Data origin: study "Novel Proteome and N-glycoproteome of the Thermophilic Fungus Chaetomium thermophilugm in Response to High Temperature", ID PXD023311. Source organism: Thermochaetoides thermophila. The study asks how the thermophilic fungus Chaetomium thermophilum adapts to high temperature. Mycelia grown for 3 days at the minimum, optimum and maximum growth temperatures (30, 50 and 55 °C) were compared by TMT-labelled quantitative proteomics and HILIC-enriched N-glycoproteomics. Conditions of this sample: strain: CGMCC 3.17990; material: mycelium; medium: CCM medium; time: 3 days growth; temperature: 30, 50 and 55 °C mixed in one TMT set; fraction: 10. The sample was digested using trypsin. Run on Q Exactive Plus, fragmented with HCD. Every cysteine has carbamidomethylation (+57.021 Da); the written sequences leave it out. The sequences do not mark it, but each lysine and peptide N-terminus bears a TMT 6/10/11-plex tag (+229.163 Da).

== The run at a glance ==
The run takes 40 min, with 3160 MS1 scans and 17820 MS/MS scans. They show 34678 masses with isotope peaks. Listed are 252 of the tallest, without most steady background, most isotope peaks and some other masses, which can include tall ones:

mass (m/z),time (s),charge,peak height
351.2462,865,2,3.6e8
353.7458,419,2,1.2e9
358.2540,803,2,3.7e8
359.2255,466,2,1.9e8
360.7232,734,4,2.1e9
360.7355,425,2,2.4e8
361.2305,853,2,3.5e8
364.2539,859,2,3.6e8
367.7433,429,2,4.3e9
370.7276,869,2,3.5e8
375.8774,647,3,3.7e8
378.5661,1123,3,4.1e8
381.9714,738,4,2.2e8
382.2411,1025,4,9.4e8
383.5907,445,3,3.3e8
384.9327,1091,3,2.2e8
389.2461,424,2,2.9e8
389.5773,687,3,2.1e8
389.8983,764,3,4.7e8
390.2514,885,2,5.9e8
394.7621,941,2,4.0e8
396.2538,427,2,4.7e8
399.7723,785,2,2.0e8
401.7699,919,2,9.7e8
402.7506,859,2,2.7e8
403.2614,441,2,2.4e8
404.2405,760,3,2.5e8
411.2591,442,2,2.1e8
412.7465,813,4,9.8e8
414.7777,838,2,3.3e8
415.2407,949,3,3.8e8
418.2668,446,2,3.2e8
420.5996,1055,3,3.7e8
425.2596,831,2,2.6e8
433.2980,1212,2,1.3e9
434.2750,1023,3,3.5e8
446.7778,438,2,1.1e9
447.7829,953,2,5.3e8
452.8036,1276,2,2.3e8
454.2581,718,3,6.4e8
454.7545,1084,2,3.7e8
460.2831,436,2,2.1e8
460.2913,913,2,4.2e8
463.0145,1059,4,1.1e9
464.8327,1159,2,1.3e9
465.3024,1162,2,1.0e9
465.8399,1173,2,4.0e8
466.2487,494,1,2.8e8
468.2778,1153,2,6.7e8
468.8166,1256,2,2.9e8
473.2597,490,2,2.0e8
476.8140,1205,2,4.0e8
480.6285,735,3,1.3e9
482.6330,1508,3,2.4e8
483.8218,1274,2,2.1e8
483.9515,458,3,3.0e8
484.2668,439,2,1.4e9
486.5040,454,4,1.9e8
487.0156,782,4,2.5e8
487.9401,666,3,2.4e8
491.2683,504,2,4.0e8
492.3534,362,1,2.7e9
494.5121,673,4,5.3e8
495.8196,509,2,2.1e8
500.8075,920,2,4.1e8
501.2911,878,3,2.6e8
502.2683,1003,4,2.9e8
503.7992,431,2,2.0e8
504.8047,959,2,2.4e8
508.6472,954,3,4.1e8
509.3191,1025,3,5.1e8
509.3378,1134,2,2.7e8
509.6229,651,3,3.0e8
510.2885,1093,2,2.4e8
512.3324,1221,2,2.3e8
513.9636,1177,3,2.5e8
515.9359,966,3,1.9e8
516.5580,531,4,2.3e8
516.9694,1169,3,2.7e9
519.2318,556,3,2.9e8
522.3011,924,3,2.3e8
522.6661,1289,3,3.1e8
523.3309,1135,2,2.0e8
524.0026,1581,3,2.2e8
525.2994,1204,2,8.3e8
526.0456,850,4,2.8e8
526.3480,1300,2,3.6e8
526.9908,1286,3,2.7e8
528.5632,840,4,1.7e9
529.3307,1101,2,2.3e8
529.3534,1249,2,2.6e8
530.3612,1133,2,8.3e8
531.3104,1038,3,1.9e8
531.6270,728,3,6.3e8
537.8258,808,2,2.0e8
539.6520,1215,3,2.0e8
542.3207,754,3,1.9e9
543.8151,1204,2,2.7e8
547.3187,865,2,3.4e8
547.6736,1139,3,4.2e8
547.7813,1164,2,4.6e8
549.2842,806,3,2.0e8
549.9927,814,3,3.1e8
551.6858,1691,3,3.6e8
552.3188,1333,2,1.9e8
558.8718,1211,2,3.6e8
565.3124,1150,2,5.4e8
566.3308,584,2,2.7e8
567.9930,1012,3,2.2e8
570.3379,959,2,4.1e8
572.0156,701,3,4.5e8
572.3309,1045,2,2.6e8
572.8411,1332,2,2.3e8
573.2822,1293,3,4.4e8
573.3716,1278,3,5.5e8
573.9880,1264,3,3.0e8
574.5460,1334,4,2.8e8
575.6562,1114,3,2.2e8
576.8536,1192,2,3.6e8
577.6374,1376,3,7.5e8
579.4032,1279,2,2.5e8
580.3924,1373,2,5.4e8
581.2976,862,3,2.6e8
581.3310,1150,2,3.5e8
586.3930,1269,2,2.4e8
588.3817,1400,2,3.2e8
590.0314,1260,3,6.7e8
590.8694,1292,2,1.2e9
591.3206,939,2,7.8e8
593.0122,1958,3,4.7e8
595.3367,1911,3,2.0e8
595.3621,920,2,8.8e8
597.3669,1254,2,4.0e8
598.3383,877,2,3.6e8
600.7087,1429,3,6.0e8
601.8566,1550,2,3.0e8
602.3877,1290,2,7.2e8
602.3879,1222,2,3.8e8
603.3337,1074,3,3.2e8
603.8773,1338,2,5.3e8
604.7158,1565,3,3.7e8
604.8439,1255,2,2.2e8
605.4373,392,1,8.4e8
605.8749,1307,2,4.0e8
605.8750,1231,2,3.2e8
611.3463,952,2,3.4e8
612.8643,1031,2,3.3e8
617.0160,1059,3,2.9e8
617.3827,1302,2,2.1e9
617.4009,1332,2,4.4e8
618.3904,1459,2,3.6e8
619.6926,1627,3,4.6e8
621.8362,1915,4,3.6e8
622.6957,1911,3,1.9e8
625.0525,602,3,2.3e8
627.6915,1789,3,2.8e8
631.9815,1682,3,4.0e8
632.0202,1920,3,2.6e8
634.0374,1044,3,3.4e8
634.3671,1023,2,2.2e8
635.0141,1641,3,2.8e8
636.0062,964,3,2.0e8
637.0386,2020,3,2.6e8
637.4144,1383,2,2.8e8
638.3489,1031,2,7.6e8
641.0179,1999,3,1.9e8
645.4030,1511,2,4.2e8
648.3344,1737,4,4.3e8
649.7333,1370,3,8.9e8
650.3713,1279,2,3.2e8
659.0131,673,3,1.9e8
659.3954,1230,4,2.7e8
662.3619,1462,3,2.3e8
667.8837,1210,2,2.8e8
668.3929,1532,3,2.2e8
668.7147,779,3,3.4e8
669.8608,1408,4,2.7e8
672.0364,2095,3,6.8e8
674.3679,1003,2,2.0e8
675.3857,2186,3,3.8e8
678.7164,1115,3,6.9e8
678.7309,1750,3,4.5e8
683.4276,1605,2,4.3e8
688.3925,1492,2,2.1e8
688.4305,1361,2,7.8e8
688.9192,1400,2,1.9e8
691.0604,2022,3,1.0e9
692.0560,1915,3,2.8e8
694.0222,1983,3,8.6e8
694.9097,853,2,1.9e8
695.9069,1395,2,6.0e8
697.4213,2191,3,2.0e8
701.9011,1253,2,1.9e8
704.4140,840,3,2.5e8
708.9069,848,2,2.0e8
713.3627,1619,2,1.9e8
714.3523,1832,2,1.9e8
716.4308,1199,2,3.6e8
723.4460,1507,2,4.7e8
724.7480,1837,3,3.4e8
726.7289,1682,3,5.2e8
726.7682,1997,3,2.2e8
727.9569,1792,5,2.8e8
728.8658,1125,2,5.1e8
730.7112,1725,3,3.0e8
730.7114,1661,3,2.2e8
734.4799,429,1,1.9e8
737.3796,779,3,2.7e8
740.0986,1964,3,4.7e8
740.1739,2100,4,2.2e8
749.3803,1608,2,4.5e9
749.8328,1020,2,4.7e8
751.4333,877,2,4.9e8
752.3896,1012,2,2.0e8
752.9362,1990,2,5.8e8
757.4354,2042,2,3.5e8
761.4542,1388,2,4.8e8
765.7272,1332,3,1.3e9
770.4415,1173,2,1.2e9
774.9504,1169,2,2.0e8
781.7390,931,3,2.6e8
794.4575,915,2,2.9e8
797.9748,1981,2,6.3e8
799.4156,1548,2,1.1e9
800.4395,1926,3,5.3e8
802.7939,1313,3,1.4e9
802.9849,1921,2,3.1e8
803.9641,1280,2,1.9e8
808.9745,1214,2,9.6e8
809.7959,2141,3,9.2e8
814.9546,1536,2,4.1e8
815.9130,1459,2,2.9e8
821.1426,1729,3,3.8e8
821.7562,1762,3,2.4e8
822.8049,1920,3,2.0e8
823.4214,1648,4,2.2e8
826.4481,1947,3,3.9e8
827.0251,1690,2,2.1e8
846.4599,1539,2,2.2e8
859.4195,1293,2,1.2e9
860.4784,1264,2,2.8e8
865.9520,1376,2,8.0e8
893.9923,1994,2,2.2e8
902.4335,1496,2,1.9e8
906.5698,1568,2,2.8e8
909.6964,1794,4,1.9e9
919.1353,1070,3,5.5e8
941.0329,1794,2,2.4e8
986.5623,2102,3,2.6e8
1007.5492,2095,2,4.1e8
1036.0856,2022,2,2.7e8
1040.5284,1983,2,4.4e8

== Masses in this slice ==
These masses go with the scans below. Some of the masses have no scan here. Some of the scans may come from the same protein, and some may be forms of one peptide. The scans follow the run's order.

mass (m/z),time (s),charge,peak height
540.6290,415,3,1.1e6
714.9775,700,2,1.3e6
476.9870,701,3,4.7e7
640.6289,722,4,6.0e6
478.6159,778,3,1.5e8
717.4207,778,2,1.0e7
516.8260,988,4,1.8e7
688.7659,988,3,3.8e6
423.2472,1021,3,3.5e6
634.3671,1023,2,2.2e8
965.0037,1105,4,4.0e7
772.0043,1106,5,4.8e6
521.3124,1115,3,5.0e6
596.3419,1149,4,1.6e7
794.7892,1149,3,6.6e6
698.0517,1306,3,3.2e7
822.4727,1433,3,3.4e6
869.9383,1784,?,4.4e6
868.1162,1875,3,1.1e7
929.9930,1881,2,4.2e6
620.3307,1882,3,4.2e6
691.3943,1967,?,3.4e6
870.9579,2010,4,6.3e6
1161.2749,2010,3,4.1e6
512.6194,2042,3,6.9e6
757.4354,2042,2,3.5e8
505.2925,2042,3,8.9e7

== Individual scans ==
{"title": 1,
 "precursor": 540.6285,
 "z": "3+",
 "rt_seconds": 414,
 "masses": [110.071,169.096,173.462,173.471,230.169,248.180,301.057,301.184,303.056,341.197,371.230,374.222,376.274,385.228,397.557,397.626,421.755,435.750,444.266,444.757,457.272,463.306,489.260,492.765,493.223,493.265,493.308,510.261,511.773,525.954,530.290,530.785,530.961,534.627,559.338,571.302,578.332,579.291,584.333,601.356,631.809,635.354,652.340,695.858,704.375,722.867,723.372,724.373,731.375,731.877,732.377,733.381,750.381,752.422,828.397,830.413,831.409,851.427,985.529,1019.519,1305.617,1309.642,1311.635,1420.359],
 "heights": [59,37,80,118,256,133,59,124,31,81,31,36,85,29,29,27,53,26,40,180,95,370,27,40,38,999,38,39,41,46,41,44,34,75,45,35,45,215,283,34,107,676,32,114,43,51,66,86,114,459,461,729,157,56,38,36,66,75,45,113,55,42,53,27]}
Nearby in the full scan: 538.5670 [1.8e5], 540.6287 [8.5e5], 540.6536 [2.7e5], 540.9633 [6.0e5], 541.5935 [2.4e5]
Potential peptides: {"SGARPATN(deam)GDSK": "99%"}
Fragment matches: y1 at 376.27, y2 at 463.31, y3 at 578.33, y4 at 635.35, y5 at 750.38, y6 at 851.43, y8 at 1019.52, y8 2+ at 510.26, y11 2+ at 652.34, b2 at 374.22, b4 at 601.36, b4 2+ at 301.18, b6 2+ at 385.23, b7 2+ at 435.75, b8 at 985.53, b8 2+ at 493.27, b10 2+ at 579.29, y5-H2O at 732.38, b4-NH3 at 584.33, b5-NH3 2+ at 341.20, b6-NH3 at 752.42, precursor-H2O 3+ at 534.63, int. PA at 169.10, cleaved tag at 230.17

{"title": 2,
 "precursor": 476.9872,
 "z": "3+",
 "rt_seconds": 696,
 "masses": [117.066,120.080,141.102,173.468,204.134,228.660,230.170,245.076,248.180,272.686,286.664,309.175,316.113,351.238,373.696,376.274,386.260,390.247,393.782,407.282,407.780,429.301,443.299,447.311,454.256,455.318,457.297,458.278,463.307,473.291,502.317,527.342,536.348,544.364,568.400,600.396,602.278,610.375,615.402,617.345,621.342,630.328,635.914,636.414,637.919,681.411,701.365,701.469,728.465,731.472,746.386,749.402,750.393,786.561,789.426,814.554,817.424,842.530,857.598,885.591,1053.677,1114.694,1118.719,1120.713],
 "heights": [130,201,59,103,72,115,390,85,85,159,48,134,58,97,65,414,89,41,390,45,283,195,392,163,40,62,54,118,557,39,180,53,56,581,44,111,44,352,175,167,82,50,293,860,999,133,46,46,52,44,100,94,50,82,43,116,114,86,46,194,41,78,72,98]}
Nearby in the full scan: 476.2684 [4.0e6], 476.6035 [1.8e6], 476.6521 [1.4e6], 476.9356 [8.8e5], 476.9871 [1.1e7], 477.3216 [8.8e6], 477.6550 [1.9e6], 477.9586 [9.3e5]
Potential peptides: {"KGGLAPAK": "99%"}
Fragment matches: y1 at 376.27, y2 at 447.31, y3 at 544.36, y3 2+ at 272.69, y4 at 615.40, y7 at 842.53, b3 at 701.47, b3 2+ at 351.24, b4 at 814.55, b4 2+ at 407.78, b5 at 885.59, b5 2+ at 443.30, b7 at 1053.68, b7 2+ at 527.34, y2-H2O at 429.30, a4 at 786.56, a5 at 857.60, cleaved tag at 230.17

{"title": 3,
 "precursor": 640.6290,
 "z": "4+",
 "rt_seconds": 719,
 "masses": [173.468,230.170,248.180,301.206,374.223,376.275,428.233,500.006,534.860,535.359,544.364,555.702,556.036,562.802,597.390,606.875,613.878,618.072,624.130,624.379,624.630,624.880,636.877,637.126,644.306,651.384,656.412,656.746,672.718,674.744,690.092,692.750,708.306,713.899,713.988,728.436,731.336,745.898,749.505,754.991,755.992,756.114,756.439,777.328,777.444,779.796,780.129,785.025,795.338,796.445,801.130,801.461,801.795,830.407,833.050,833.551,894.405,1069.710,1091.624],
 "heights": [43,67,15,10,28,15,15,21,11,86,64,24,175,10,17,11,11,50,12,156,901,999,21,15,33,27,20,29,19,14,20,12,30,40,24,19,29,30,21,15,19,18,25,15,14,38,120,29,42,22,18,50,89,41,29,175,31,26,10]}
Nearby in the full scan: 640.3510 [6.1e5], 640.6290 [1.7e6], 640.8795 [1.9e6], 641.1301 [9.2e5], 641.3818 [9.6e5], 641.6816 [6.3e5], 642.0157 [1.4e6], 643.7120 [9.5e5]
Potential peptides: {"M(ox)DTDSVPAAKPAKPAK": "99%"}
Fragment matches: y1 at 376.28, y3 at 544.36, y6 at 1069.71, y6 2+ at 535.36, y7 2+ at 713.99, y8 2+ at 749.51, y8 3+ at 500.01, y9 2+ at 785.03, y10 2+ at 833.55, y10 3+ at 556.04, y12 3+ at 618.07, y13 3+ at 656.41, y14 3+ at 690.09, y15 3+ at 728.44, b4 at 708.31, b5 at 795.34, b6 at 894.41, b10 2+ at 745.90, b13 3+ at 672.72, b2-CH4SO at 428.23, b4-CH4SO at 644.31, b5-CH4SO at 731.34, b5-H2O at 777.33, b6-CH4SO at 830.41, precursor-CH4SO 4+ at 624.63, int. PAAK at 597.39, cleaved tag at 230.17, precursor-CH4SO 4+ isotope at 624.88, y13 3+ isotope at 656.75

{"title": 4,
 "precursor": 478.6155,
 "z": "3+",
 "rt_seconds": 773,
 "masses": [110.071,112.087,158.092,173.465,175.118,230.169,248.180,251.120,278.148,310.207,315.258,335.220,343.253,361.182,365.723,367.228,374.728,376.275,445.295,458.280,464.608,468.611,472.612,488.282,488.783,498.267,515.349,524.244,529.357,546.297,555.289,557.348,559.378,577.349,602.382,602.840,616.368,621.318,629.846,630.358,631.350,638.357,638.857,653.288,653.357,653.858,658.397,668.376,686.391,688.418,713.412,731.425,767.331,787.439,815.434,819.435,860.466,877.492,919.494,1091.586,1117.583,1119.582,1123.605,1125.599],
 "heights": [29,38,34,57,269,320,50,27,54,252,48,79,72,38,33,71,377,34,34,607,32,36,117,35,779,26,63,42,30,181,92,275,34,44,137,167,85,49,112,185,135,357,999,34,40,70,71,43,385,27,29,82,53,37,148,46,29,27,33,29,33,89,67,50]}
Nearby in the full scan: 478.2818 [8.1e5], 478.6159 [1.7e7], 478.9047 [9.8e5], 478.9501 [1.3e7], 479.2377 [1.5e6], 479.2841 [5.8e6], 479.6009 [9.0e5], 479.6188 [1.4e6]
Potential peptides: {"IDVEESKR": "99%"}
Fragment matches: y1 at 175.12, y3 2+ at 310.21, y4 2+ at 374.73, y5 at 877.49, y6 2+ at 488.78, y7 at 1091.59, y7 2+ at 546.30, b1 at 343.25, b2 at 458.28, b3 at 557.35, b4 at 686.39, b5 at 815.43, y1-NH3 at 158.09, y2-NH3 at 515.35, y3-NH3 at 602.38, y4-NH3 at 731.43, y4-H2O 2+ at 365.72, y5-NH3 at 860.47, b4-H2O at 668.38, a1 at 315.26, a3 at 529.36, a4 at 658.40, a5 at 787.44, precursor-H2O 3+ at 472.61, int. SK at 445.30, immonium R-NH3 at 112.09, cleaved tag at 230.17
Likely also present: HMGLNEYADR (3+), giving y3 at 361.18, b2 at 498.27, y4 at 524.24, b3 at 555.29, y5 at 653.29, y6 at 767.33

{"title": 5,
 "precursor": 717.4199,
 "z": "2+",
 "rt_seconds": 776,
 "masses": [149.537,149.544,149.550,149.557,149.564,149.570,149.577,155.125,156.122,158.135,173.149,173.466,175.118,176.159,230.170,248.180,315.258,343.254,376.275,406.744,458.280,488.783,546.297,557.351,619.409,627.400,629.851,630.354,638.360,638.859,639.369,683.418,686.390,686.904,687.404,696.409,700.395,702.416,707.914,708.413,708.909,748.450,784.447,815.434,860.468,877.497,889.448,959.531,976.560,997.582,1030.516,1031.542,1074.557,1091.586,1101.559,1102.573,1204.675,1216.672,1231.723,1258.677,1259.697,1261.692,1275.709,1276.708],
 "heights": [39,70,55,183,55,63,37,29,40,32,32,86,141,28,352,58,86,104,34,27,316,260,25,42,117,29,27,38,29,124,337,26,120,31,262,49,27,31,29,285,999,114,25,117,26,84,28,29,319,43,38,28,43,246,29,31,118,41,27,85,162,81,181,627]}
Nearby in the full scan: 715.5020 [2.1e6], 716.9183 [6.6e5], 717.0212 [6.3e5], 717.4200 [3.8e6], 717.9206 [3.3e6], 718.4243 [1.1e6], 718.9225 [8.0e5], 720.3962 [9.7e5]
The same neutral mass as scan 4, in a different charge state and at about the same time. Shared peaks include scan 4's b3, b4, b5, y1, y5, y6 2+, y7 and y7 2+.
Potential peptides: {"IDVEESKR": "99%"}
Fragment matches: y1 at 175.12, y3 at 619.41, y4 at 748.45, y5 at 877.50, y6 at 976.56, y6 2+ at 488.78, y7 at 1091.59, y7 2+ at 546.30, b1 at 343.25, b2 at 458.28, b3 at 557.35, b4 at 686.39, b5 at 815.43, y5-NH3 at 860.47, y6-NH3 at 959.53, y7-NH3 at 1074.56, a1 at 315.26, precursor-H2O 2+ at 708.41, precursor-NH3 2+ at 708.91, cleaved tag at 230.17

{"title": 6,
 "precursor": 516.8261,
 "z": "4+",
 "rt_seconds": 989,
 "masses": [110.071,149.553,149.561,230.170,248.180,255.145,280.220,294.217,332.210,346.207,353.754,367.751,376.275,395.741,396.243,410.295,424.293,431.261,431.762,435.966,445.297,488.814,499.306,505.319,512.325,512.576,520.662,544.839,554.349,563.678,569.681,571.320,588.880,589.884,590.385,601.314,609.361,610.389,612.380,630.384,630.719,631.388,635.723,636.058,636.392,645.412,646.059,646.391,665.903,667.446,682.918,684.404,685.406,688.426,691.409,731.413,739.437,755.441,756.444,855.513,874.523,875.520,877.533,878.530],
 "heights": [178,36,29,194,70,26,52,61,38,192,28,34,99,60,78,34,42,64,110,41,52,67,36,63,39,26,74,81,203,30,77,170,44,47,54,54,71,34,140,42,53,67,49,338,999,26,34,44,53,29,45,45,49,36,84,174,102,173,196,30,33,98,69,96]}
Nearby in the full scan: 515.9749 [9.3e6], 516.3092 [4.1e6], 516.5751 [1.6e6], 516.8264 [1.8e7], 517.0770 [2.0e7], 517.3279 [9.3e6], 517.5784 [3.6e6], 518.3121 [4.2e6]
Potential peptides: {"KFLEKPEEK": "99%"}
Fragment matches: y1 at 376.28, y2 at 505.32, y4 at 731.41, y5 2+ at 544.84, y6 2+ at 609.36, y7 2+ at 665.90, y8 2+ at 739.44, b1 2+ at 294.22, b2 2+ at 367.75, b3 2+ at 424.29, b4 2+ at 488.81, b5 2+ at 667.45, b5 3+ at 445.30, b7 3+ at 520.66, b8 3+ at 563.68, precursor-H2O 4+ at 512.33, cleaved tag at 230.17, precursor-H2O 4+ isotope at 512.58
Likely also present: PINHVALPTTPR (3+), giving b3 at 554.35, y5 at 571.32, y6 at 684.40, b4 at 691.41, y7 at 755.44

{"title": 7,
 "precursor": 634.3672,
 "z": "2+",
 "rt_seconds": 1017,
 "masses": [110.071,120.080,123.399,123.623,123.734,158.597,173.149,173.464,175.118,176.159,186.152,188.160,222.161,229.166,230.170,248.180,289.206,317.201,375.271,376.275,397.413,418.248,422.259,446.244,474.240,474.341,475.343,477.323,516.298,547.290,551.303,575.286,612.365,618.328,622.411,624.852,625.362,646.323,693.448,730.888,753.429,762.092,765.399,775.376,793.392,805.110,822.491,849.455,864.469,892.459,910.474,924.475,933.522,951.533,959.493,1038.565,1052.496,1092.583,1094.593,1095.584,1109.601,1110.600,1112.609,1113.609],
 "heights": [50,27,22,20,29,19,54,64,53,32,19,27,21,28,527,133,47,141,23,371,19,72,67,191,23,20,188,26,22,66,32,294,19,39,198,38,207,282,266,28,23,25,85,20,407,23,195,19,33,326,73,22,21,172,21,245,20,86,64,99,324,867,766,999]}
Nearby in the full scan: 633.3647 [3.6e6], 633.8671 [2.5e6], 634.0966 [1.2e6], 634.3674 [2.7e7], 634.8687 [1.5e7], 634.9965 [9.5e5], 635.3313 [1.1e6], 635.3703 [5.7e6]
Potential peptides: {"SEEAFVK": "99%"}
Fragment matches: y1 at 376.28, y2 at 475.34, y3 at 622.41, y4 at 693.45, y5 at 822.49, y6 at 951.53, b1 at 317.20, b2 at 446.24, b3 at 575.29, b4 at 646.32, b5 at 793.39, b6 at 892.46, y6-H2O at 933.52, b5-H2O at 775.38, a1 at 289.21, a2 at 418.25, a3 at 547.29, a4 at 618.33, a5 at 765.40, a6 at 864.47, precursor-H2O 2+ at 625.36, immonium F at 120.08, cleaved tag at 230.17

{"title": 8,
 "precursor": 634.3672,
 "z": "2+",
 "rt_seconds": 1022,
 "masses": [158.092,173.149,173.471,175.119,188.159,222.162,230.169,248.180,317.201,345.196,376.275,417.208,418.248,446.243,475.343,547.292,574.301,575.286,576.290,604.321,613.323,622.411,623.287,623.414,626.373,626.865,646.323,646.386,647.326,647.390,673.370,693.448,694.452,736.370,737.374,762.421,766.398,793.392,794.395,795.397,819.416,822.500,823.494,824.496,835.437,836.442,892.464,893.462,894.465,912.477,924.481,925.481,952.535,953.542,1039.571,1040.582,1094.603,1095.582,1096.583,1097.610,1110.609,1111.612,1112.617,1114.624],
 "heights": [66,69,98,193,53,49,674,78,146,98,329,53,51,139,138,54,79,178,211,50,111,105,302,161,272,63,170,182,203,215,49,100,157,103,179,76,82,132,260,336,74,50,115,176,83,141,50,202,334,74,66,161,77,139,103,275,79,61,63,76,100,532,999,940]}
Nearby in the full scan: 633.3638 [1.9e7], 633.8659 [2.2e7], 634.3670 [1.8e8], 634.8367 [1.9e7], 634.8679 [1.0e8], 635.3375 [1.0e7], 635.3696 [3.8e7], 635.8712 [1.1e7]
The same precursor as scan 7 and at about the same time. Recurring here: that scan's b3, b4, b5, b6, y1, y2, y3 and y4.
Potential peptides: {"SEEAFVK": "90%"}
Fragment matches: y1 at 376.28, y2 at 475.34, y3 at 622.41, y4 at 693.45, b1 at 317.20, b2 at 446.24, b3 at 575.29, b4 at 646.32, b5 at 793.39, b6 at 892.46, a2 at 418.25, a3 at 547.29, cleaved tag at 230.17

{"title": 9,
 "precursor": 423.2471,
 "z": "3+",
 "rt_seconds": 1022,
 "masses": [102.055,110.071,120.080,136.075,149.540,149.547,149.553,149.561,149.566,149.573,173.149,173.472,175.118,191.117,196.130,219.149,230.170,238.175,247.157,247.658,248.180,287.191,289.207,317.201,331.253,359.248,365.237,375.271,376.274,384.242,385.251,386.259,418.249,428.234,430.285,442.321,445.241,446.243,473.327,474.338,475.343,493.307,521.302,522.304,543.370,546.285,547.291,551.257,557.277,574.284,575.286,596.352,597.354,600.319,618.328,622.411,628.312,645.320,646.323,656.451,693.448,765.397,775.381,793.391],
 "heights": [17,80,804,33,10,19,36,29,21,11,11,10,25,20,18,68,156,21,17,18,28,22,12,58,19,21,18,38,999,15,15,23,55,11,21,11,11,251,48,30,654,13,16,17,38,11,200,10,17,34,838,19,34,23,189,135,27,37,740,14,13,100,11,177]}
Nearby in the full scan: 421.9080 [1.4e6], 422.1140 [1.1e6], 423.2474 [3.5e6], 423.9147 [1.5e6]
The same neutral mass as scan 7, at another charge and at about the same time. Recurring here: that scan's b2, b3, b4, b5, y1, y2, y3 and y4.
Potential peptides: {"SEEAFVK": "99%"}
Fragment matches: y1 at 376.27, y2 at 475.34, y2 2+ at 238.18, y3 at 622.41, y4 at 693.45, b1 at 317.20, b2 at 446.24, b3 at 575.29, b4 at 646.32, b5 at 793.39, y1-NH3 at 359.25, b2-H2O at 428.23, b3-H2O at 557.28, b4-H2O at 628.31, b5-H2O at 775.38, a1 at 289.21, a2 at 418.25, a3 at 547.29, a4 at 618.33, a5 at 765.40, immonium E at 102.06, immonium F at 120.08, cleaved tag at 230.17

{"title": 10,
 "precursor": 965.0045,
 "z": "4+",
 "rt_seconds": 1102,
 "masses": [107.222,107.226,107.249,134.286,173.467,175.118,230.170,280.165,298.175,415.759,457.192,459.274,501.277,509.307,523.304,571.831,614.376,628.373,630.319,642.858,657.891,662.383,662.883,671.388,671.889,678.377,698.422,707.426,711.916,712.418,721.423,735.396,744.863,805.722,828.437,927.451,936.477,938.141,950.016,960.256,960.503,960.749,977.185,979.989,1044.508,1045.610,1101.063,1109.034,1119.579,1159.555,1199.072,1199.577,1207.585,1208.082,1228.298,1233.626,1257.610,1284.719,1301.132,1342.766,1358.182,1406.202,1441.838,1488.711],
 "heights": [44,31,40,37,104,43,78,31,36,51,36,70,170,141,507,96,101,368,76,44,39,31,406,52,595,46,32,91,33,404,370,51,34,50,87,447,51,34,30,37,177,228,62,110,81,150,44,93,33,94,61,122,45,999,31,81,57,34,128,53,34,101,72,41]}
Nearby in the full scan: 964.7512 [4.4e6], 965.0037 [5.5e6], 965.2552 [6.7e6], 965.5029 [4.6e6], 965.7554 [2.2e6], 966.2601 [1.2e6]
Potential peptides: {"NKESQPLSVPTEESSEWNAKPAEEPAASR as its M+1 isotope": "99%"}
Fragment matches: y1 at 175.12, y5 at 501.28, y6 at 630.32, y9 at 927.45, y10 at 1284.72, y10 2+ at 642.86, y11 2+ at 678.38, y12 2+ at 735.40, y13 2+ at 828.44, y15 2+ at 936.48, y16 2+ at 979.99, y17 2+ at 1044.51, y18 2+ at 1109.03, y19 2+ at 1159.56, y20 2+ at 1208.08, y20 3+ at 805.72, y21 2+ at 1257.61, y22 2+ at 1301.13, y24 2+ at 1406.20, b3 2+ at 415.76, b4 2+ at 459.27, b5 at 1045.61, b5 2+ at 523.30, b6 2+ at 571.83, b7 2+ at 628.37, b8 at 1342.77, b8 2+ at 671.89, b9 at 1441.84, b9 2+ at 721.42, b16 2+ at 1101.06, b20 3+ at 977.19, y20-H2O 2+ at 1199.07, y20-NH3 2+ at 1199.58, b8-H2O 2+ at 662.88, b9-H2O 2+ at 712.42, precursor-H2O 4+ at 960.26, precursor-NH3 4+ at 960.50, int. PLS-H2O at 280.17, int. PLS at 298.18, int. PTEE at 457.19, cleaved tag at 230.17, precursor-NH3 4+ isotope at 960.75

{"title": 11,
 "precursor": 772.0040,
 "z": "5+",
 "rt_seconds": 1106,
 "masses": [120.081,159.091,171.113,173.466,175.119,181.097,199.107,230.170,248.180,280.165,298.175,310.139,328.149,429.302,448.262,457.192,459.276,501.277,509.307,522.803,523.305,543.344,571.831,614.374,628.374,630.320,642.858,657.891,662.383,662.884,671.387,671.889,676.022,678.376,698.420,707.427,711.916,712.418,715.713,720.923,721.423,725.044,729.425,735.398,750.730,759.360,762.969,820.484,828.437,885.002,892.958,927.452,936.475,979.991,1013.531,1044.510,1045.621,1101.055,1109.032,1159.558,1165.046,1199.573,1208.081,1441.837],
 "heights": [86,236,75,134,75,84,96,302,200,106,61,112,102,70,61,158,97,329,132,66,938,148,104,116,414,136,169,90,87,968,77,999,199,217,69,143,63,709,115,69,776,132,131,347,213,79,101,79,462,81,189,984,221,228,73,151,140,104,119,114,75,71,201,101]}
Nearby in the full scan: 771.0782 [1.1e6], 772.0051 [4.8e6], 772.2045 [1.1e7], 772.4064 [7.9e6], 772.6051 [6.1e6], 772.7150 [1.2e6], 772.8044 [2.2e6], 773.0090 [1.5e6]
Potential peptides: {"NKESQPLSVPTEESSEWNAKPAEEPAASR": "99%"}
Fragment matches: y1 at 175.12, y5 at 501.28, y6 at 630.32, y7 at 759.36, y9 at 927.45, y10 2+ at 642.86, y11 2+ at 678.38, y12 2+ at 735.40, y13 2+ at 828.44, y14 2+ at 892.96, y15 2+ at 936.48, y16 2+ at 979.99, y17 2+ at 1044.51, y18 2+ at 1109.03, y19 2+ at 1159.56, y20 2+ at 1208.08, b4 2+ at 459.28, b5 2+ at 523.31, b6 2+ at 571.83, b7 2+ at 628.37, b8 2+ at 671.89, b9 at 1441.84, b9 2+ at 721.42, b12 2+ at 885.00, y20-NH3 2+ at 1199.57, b8-H2O 2+ at 662.88, b9-H2O 2+ at 712.42, int. PT-CO at 171.11, int. PT-H2O at 181.10, int. PT at 199.11, int. PLS-H2O at 280.17, int. PLS at 298.18, int. PTE-H2O at 310.14, int. PTE at 328.15, int. AK at 429.30, int. PTEE at 457.19, int. NAK at 543.34, int. WNAK at 729.43, immonium W at 159.09, cleaved tag at 230.17

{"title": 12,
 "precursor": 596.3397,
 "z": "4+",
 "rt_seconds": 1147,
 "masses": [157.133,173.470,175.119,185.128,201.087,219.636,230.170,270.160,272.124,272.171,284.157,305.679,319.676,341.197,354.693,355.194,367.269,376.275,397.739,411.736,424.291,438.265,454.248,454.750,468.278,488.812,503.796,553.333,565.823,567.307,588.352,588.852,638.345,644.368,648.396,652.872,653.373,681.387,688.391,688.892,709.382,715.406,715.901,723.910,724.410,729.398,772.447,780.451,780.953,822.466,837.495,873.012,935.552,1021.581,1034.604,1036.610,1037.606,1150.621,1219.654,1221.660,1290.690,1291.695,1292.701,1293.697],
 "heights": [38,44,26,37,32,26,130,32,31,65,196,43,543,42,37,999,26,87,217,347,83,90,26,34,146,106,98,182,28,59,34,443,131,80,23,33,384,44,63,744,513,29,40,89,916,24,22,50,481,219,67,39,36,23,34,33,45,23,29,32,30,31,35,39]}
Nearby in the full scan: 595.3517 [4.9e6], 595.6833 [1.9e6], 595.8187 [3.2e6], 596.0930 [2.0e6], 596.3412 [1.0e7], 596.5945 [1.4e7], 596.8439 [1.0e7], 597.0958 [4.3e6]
Potential peptides: {"AHEAAILAAEAEENKK": "90%"}
Fragment matches: y1 at 376.28, y2 2+ at 367.27, y3 2+ at 424.29, y4 2+ at 488.81, y5 2+ at 553.33, y6 2+ at 588.85, y7 2+ at 653.37, y8 2+ at 688.89, y9 2+ at 724.41, y10 2+ at 780.95, y11 2+ at 837.50, y12 2+ at 873.01, b2 at 438.27, b2 2+ at 219.64, b3 at 567.31, b3 2+ at 284.16, b4 at 638.35, b4 2+ at 319.68, b5 at 709.38, b5 2+ at 355.19, b6 at 822.47, b6 2+ at 411.74, b7 at 935.55, b7 2+ at 468.28, b8 2+ at 503.80, y7-H2O 2+ at 644.37, y9-H2O 2+ at 715.41, y9-NH3 2+ at 715.90, a5 at 681.39, int. AI-CO at 157.13, int. AI at 185.13, int. EA at 201.09, int. EAA at 272.12, cleaved tag at 230.17

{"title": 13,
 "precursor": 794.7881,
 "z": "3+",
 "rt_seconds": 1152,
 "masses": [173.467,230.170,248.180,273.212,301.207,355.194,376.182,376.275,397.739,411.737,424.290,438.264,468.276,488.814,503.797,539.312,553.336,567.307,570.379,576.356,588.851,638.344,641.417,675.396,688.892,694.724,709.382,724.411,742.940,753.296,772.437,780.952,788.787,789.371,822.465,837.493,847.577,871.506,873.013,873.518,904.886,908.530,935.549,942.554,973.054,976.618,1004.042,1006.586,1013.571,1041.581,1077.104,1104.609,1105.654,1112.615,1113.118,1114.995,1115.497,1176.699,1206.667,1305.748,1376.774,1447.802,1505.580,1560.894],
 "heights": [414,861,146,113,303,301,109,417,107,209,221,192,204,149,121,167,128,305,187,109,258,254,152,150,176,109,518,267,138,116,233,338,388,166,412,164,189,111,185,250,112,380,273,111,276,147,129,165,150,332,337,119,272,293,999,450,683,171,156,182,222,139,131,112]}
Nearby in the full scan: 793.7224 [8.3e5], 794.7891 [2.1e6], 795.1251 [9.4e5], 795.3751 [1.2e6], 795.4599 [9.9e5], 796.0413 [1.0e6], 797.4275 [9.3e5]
Same neutral mass as scan 12, at another charge and at about the same time. The peaks in common include scan 12's y4 2+, y5 2+, y6 2+, y8 2+, y9 2+, y10 2+, y11 2+ and y12 2+.
Potential peptides: {"AHEAAILAAEAEENKK": "99%"}
Fragment matches: y1 at 376.28, y3 at 847.58, y3 2+ at 424.29, y4 at 976.62, y4 2+ at 488.81, y5 at 1105.65, y5 2+ at 553.34, y6 at 1176.70, y6 2+ at 588.85, y7 at 1305.75, y8 at 1376.77, y8 2+ at 688.89, y9 at 1447.80, y9 2+ at 724.41, y10 at 1560.89, y10 2+ at 780.95, y11 2+ at 837.49, y12 2+ at 873.01, y13 2+ at 908.53, y14 2+ at 973.05, y15 2+ at 1041.58, y15 3+ at 694.72, b1 at 301.21, b2 at 438.26, b3 at 567.31, b4 at 638.34, b5 at 709.38, b5 2+ at 355.19, b6 at 822.47, b6 2+ at 411.74, b7 at 935.55, b7 2+ at 468.28, b8 at 1006.59, b8 2+ at 503.80, b9 2+ at 539.31, b10 at 1206.67, b15 2+ at 1004.04, y10-NH3 2+ at 772.44, a1 at 273.21, precursor-H2O 3+ at 788.79, cleaved tag at 230.17, y12 2+ isotope at 873.52

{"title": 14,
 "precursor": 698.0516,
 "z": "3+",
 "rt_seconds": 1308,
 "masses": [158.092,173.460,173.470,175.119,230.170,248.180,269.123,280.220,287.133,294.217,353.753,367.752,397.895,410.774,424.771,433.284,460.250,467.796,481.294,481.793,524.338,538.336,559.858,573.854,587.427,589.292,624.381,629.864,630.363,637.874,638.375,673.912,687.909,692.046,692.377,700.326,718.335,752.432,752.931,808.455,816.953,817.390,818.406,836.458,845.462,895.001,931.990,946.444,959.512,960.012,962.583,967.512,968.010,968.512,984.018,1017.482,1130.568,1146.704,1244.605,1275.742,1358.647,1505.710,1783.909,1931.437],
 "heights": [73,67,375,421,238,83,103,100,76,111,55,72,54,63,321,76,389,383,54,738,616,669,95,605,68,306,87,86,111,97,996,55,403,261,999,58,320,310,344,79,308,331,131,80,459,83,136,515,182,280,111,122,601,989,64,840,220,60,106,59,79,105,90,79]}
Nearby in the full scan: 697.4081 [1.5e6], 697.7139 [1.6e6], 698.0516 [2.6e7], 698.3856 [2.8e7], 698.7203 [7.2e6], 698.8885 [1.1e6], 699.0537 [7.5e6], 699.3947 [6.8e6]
Potential peptides: {"KFNNLAEVEEGVER": "99%"}
Fragment matches: y1 at 175.12, y4 at 460.25, y5 at 589.29, y6 at 718.34, y8 at 946.44, y9 at 1017.48, y10 at 1130.57, y11 at 1244.61, y12 at 1358.65, y13 at 1505.71, b1 at 587.43, b1 2+ at 294.22, b2 2+ at 367.75, b3 2+ at 424.77, b4 at 962.58, b4 2+ at 481.79, b5 2+ at 538.34, b6 at 1146.70, b6 2+ at 573.85, b7 at 1275.74, b7 2+ at 638.38, b8 2+ at 687.91, b9 2+ at 752.43, b10 2+ at 816.95, b11 2+ at 845.46, b12 2+ at 895.00, b13 2+ at 959.51, y1-NH3 at 158.09, y2-NH3 at 287.13, y6-H2O at 700.33, b7-NH3 2+ at 629.86, b11-H2O 2+ at 836.46, precursor-H2O 3+ at 692.05, precursor-NH3 3+ at 692.38, cleaved tag at 230.17, b7-NH3 2+ isotope at 630.36, b9 2+ isotope at 752.93, b13 2+ isotope at 960.01

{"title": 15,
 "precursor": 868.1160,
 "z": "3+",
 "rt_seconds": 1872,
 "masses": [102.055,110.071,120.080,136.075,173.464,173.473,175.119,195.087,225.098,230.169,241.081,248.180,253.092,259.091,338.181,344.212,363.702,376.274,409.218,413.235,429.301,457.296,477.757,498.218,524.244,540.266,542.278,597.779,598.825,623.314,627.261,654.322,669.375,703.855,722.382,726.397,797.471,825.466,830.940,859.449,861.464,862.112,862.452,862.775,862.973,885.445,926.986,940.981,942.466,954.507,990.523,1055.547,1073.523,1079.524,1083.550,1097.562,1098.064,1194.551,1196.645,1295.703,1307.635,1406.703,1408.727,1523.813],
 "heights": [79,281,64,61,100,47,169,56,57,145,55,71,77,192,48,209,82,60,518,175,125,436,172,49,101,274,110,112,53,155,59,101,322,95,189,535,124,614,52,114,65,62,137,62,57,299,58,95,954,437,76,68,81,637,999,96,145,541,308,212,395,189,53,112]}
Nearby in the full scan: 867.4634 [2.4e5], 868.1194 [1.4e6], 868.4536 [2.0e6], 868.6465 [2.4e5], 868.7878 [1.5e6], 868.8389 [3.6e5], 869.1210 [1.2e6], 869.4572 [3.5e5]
Potential peptides: {"NLPDGVEEIVIDHGYVVDAYR": "99%"}
Fragment matches: y1 at 175.12, y2 at 338.18, y3 at 409.22, y4 at 524.24, y5 at 623.31, y6 at 722.38, y7 at 885.45, y8 at 942.47, y9 at 1079.52, y9 2+ at 540.27, y10 at 1194.55, y10 2+ at 597.78, y11 at 1307.64, y11 2+ at 654.32, y12 at 1406.70, y12 2+ at 703.86, y19 2+ at 1073.52, b1 at 344.21, b2 at 457.30, b4 at 669.38, b5 at 726.40, b6 at 825.47, b7 at 954.51, b8 at 1083.55, b10 at 1295.70, b12 at 1523.81, b13 2+ at 830.94, b14 2+ at 859.45, b15 2+ at 940.98, b16 2+ at 990.52, b18 2+ at 1097.56, a2 at 429.30, a6 at 797.47, a8 at 1055.55, precursor-H2O 3+ at 862.11, int. HG at 195.09, int. DH-CO at 225.10, int. EE-H2O at 241.08, int. DH at 253.09, int. EE at 259.09, int. PDGVE at 498.22, int. PDGVEE at 627.26, immonium E at 102.06, immonium H at 110.07, immonium Y at 136.08, cleaved tag at 230.17, precursor-H2O 3+ isotope at 862.45, b18 2+ isotope at 1098.06

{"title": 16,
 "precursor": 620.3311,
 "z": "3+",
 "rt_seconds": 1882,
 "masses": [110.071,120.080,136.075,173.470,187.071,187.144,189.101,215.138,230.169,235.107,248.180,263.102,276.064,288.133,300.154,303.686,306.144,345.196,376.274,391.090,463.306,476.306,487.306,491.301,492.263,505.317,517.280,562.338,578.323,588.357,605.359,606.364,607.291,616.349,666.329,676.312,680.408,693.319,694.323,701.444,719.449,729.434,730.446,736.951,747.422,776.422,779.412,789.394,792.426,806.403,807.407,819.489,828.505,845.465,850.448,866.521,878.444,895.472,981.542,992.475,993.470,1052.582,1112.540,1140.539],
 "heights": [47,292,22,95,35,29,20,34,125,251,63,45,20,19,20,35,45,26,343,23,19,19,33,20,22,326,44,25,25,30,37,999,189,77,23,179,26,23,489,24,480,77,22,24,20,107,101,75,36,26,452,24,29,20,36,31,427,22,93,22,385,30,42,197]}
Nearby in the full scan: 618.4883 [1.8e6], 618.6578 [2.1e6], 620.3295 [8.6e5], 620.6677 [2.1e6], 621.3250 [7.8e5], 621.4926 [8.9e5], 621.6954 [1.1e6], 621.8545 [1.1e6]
Potential peptides: {"DFDSLAN(deam)FITEK": "99%"}
Fragment matches: y1 at 376.27, y2 at 505.32, y3 at 606.36, y3 2+ at 303.69, y4 at 719.45, y5 at 866.52, y6 at 981.54, y7 at 1052.58, b1 at 345.20, b2 at 492.26, b3 at 607.29, b4 at 694.32, b5 at 807.41, b6 at 878.44, b7 at 993.47, b8 at 1140.54, y2-H2O at 487.31, y3-H2O at 588.36, y4-H2O at 701.44, b4-H2O at 676.31, b5-H2O at 789.39, a4 at 666.33, a5 at 779.41, a6 at 850.45, a8 at 1112.54, int. AN(deam) at 187.07, int. IT-CO at 187.14, int. IT at 215.14, int. FD-CO at 235.11, int. FD at 263.10, int. LAN(deam) at 300.15, immonium F at 120.08, cleaved tag at 230.17

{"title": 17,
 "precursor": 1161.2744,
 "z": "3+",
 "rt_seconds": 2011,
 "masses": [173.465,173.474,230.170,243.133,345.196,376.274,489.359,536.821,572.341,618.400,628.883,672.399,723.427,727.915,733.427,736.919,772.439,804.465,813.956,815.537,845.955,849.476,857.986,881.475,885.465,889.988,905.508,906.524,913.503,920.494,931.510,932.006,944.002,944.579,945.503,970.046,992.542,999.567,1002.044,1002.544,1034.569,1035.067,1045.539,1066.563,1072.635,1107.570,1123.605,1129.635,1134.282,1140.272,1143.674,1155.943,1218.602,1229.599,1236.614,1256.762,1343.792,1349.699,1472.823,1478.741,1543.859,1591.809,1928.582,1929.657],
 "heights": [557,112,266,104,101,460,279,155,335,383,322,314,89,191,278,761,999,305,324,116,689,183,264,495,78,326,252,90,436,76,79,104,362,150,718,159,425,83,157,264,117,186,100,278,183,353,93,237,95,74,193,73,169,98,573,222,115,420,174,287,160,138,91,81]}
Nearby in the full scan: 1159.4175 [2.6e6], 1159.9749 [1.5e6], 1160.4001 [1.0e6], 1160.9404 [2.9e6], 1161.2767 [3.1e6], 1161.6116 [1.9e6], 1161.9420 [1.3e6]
Potential peptides: {"DKIEQALSEAM(ox)AQLEIEDSTADELK as its M+1 isotope": "99%"}
Fragment matches: y1 at 376.27, y2 at 489.36, y3 at 618.40, y4 at 733.43, y5 at 804.47, y6 at 905.51, y7 at 992.54, y8 at 1107.57, y9 at 1236.61, y10 at 1349.70, y11 at 1478.74, y12 at 1591.81, b1 at 345.20, b3 at 815.54, b4 at 944.58, b5 at 1072.64, b5 2+ at 536.82, b6 at 1143.67, b6 2+ at 572.34, b7 at 1256.76, b7 2+ at 628.88, b8 at 1343.79, b8 2+ at 672.40, b9 at 1472.82, b9 2+ at 736.92, b10 at 1543.86, b10 2+ at 772.44, b11 2+ at 845.96, b12 2+ at 881.48, b13 2+ at 945.50, b14 2+ at 1002.04, b15 2+ at 1066.56, y9-H2O at 1218.60, b9-H2O 2+ at 727.92, int. IE at 243.13, cleaved tag at 230.17, b14 2+ isotope at 1002.54

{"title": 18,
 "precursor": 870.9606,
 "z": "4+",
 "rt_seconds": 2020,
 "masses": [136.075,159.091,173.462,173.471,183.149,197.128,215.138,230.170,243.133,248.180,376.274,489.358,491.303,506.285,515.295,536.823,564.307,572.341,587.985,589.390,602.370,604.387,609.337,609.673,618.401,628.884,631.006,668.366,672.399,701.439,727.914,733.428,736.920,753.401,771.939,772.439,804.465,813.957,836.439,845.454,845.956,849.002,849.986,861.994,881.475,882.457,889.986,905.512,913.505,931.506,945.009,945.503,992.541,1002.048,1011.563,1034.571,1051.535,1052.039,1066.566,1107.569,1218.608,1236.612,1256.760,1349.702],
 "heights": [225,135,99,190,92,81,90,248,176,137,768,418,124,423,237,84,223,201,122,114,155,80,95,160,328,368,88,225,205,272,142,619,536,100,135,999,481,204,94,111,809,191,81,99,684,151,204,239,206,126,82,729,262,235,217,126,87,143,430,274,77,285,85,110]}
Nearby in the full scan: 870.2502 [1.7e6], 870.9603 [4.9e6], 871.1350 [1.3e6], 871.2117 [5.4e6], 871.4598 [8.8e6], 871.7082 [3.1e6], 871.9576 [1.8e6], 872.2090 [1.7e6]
Potential peptides: {"DKIEQALSEAM(ox)AQLEIEDSTADELK": "98%"}
Fragment matches: y1 at 376.27, y2 at 489.36, y3 at 618.40, y4 at 733.43, y5 at 804.47, y6 at 905.51, y7 at 992.54, y8 at 1107.57, y9 at 1236.61, y10 at 1349.70, b5 2+ at 536.82, b6 2+ at 572.34, b7 at 1256.76, b7 2+ at 628.88, b8 2+ at 672.40, b9 2+ at 736.92, b10 2+ at 772.44, b11 2+ at 845.96, b12 2+ at 881.48, b13 2+ at 945.50, b14 2+ at 1002.05, b15 2+ at 1066.57, y9-H2O at 1218.61, b9-H2O 2+ at 727.91, int. IE-CO at 215.14, int. IE at 243.13, cleaved tag at 230.17

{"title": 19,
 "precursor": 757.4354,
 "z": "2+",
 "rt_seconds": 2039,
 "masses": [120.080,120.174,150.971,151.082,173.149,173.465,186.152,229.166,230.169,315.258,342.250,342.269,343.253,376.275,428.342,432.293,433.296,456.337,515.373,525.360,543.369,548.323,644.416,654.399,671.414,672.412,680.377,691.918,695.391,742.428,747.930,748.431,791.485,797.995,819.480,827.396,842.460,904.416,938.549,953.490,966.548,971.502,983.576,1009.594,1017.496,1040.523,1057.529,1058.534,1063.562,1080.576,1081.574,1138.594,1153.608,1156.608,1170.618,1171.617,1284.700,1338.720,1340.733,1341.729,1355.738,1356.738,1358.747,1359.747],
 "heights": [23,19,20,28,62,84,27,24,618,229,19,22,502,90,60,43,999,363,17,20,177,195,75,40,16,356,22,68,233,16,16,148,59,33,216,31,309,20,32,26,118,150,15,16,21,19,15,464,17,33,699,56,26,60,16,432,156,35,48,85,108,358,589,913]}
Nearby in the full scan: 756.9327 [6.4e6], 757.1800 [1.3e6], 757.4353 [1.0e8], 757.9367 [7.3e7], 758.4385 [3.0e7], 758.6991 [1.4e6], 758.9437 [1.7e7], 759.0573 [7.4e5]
Potential peptides: {"LLSEFFDGK": "99%"}
Fragment matches: y1 at 376.28, y2 at 433.30, y3 at 548.32, y4 at 695.39, y5 at 842.46, y6 at 971.50, y7 at 1058.53, y8 at 1171.62, b1 at 343.25, b2 at 456.34, b3 at 543.37, b4 at 672.41, b5 at 819.48, b6 at 966.55, b7 at 1081.57, b8 at 1138.59, y6-H2O at 953.49, y7-H2O at 1040.52, y8-H2O at 1153.61, b3-H2O at 525.36, b4-H2O at 654.40, b7-H2O at 1063.56, a1 at 315.26, a2 at 428.34, a3 at 515.37, a4 at 644.42, a5 at 791.49, a6 at 938.55, precursor-H2O 2+ at 748.43, immonium F at 120.08, cleaved tag at 230.17

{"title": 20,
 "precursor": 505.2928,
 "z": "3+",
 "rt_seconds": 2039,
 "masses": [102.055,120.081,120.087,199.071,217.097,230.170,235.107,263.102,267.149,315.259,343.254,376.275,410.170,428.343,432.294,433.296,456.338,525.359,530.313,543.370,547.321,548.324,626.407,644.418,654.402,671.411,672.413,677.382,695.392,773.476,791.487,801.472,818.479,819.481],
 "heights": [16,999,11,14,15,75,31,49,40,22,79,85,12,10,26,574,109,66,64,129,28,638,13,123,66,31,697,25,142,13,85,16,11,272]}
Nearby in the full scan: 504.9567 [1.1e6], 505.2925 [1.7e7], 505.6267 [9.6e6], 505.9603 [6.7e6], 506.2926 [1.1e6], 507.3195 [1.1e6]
The same neutral mass as scan 19, at another charge and at about the same time. Shared peaks include that scan's b2, b3, b4, b5, y1, y2, y3 and y4.
Potential peptides: {"LLSEFFDGK": "99%"}
Fragment matches: y1 at 376.28, y2 at 433.30, y3 at 548.32, y4 at 695.39, b1 at 343.25, b2 at 456.34, b3 at 543.37, b4 at 672.41, b5 at 819.48, y3-H2O at 530.31, y4-H2O at 677.38, b3-H2O at 525.36, b4-H2O at 654.40, b5-H2O at 801.47, a1 at 315.26, a2 at 428.34, a4 at 644.42, a5 at 791.49, int. FD-CO at 235.11, int. FD at 263.10, int. FFD at 410.17, immonium E at 102.06, immonium F at 120.08, cleaved tag at 230.17

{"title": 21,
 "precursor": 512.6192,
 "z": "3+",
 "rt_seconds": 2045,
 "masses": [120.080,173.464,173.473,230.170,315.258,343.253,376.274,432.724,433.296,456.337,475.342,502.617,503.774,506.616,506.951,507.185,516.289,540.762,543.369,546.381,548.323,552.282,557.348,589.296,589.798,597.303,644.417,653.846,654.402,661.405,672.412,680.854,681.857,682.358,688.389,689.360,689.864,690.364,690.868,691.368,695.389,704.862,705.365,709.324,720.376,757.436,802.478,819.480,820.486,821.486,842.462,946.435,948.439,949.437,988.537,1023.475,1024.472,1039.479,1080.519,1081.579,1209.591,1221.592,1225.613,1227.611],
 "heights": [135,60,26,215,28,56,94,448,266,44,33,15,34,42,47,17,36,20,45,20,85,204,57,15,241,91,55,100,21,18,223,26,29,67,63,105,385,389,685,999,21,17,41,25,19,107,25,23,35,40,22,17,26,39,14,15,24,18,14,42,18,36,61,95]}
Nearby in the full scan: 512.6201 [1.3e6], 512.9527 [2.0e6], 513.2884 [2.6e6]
Potential peptides: none found

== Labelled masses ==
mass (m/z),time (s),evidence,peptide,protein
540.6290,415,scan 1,SGARPATN(deam)GDSK,RNA polymerase II degradation factor 1 (G0S6P4)
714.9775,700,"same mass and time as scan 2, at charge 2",KGGLAPAK,protein disulfide-isomerase (G0SGB6)
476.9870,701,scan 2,KGGLAPAK,protein disulfide-isomerase (G0SGB6)
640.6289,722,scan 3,M(ox)DTDSVPAAKPAKPAK,DM2 domain-containing protein (G0RYN3)
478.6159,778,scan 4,IDVEESKR,Rab small monomeric GTPase-like protein (G0SGE1)
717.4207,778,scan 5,IDVEESKR,Rab small monomeric GTPase-like protein (G0SGE1)
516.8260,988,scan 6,KFLEKPEEK,protein disulfide-isomerase (G0SGB6)
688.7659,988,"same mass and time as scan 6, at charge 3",KFLEKPEEK,protein disulfide-isomerase (G0SGB6)
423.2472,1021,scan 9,SEEAFVK,protein disulfide-isomerase (G0SGB6)
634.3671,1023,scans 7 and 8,SEEAFVK,protein disulfide-isomerase (G0SGB6)
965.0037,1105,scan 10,NKESQPLSVPTEESSEWNAKPAEEPAASR as its M+1 isotope,RNA polymerase II degradation factor 1 (G0S6P4)
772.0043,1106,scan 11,NKESQPLSVPTEESSEWNAKPAEEPAASR,RNA polymerase II degradation factor 1 (G0S6P4)
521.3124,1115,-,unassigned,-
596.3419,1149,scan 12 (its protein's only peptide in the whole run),AHEAAILAAEAEENKK,RWD domain-containing protein (G0S0I5) (rests on one peptide)
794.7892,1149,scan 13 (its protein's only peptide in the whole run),AHEAAILAAEAEENKK,RWD domain-containing protein (G0S0I5) (rests on one peptide)
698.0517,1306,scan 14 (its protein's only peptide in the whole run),KFNNLAEVEEGVER,Uricase (G0SFM4) (rests on one peptide)
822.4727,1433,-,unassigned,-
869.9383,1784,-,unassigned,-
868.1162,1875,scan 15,NLPDGVEEIVIDHGYVVDAYR,DM2 domain-containing protein (G0RYN3)
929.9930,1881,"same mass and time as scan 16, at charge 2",DFDSLAN(deam)FITEK,protein disulfide-isomerase (G0SGB6)
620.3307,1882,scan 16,DFDSLAN(deam)FITEK,protein disulfide-isomerase (G0SGB6)
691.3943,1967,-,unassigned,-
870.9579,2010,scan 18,DKIEQALSEAM(ox)AQLEIEDSTADELK,SSB1
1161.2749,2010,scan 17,DKIEQALSEAM(ox)AQLEIEDSTADELK as its M+1 isotope,SSB1
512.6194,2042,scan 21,unassigned,-
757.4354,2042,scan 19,LLSEFFDGK,SSB1
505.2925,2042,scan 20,LLSEFFDGK,SSB1

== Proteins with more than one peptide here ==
- Scans 1, 10 and 11: 2 peptides of RNA polymerase II degradation factor 1 (CTHT_0035110, G0S6P4, Chaetomium thermophilum). These scans cover residues 32-43 and 177-205 of its 955 residues.
- Scans 2, 6, 7, 8, 9 and 16: 4 peptides of protein disulfide-isomerase (CTHT_0065740, G0SGB6, Chaetomium thermophilum). These scans cover residues 117-128, 238-244, 337-344 and 357-365 of its 372 residues.
- Scans 3 and 15: 2 peptides of DM2 domain-containing protein (CTHT_0007300, G0RYN3, Chaetomium thermophilum). These scans cover residues 76-96 and 193-208 of its 539 residues.
- Scans 17, 18, 19 and 20: 2 peptides of Ribosome-associated molecular chaperone SSB1 (SSB1, G0SCU5, Chaetomium thermophilum). These scans cover residues 353-361 and 573-597 of its 614 residues.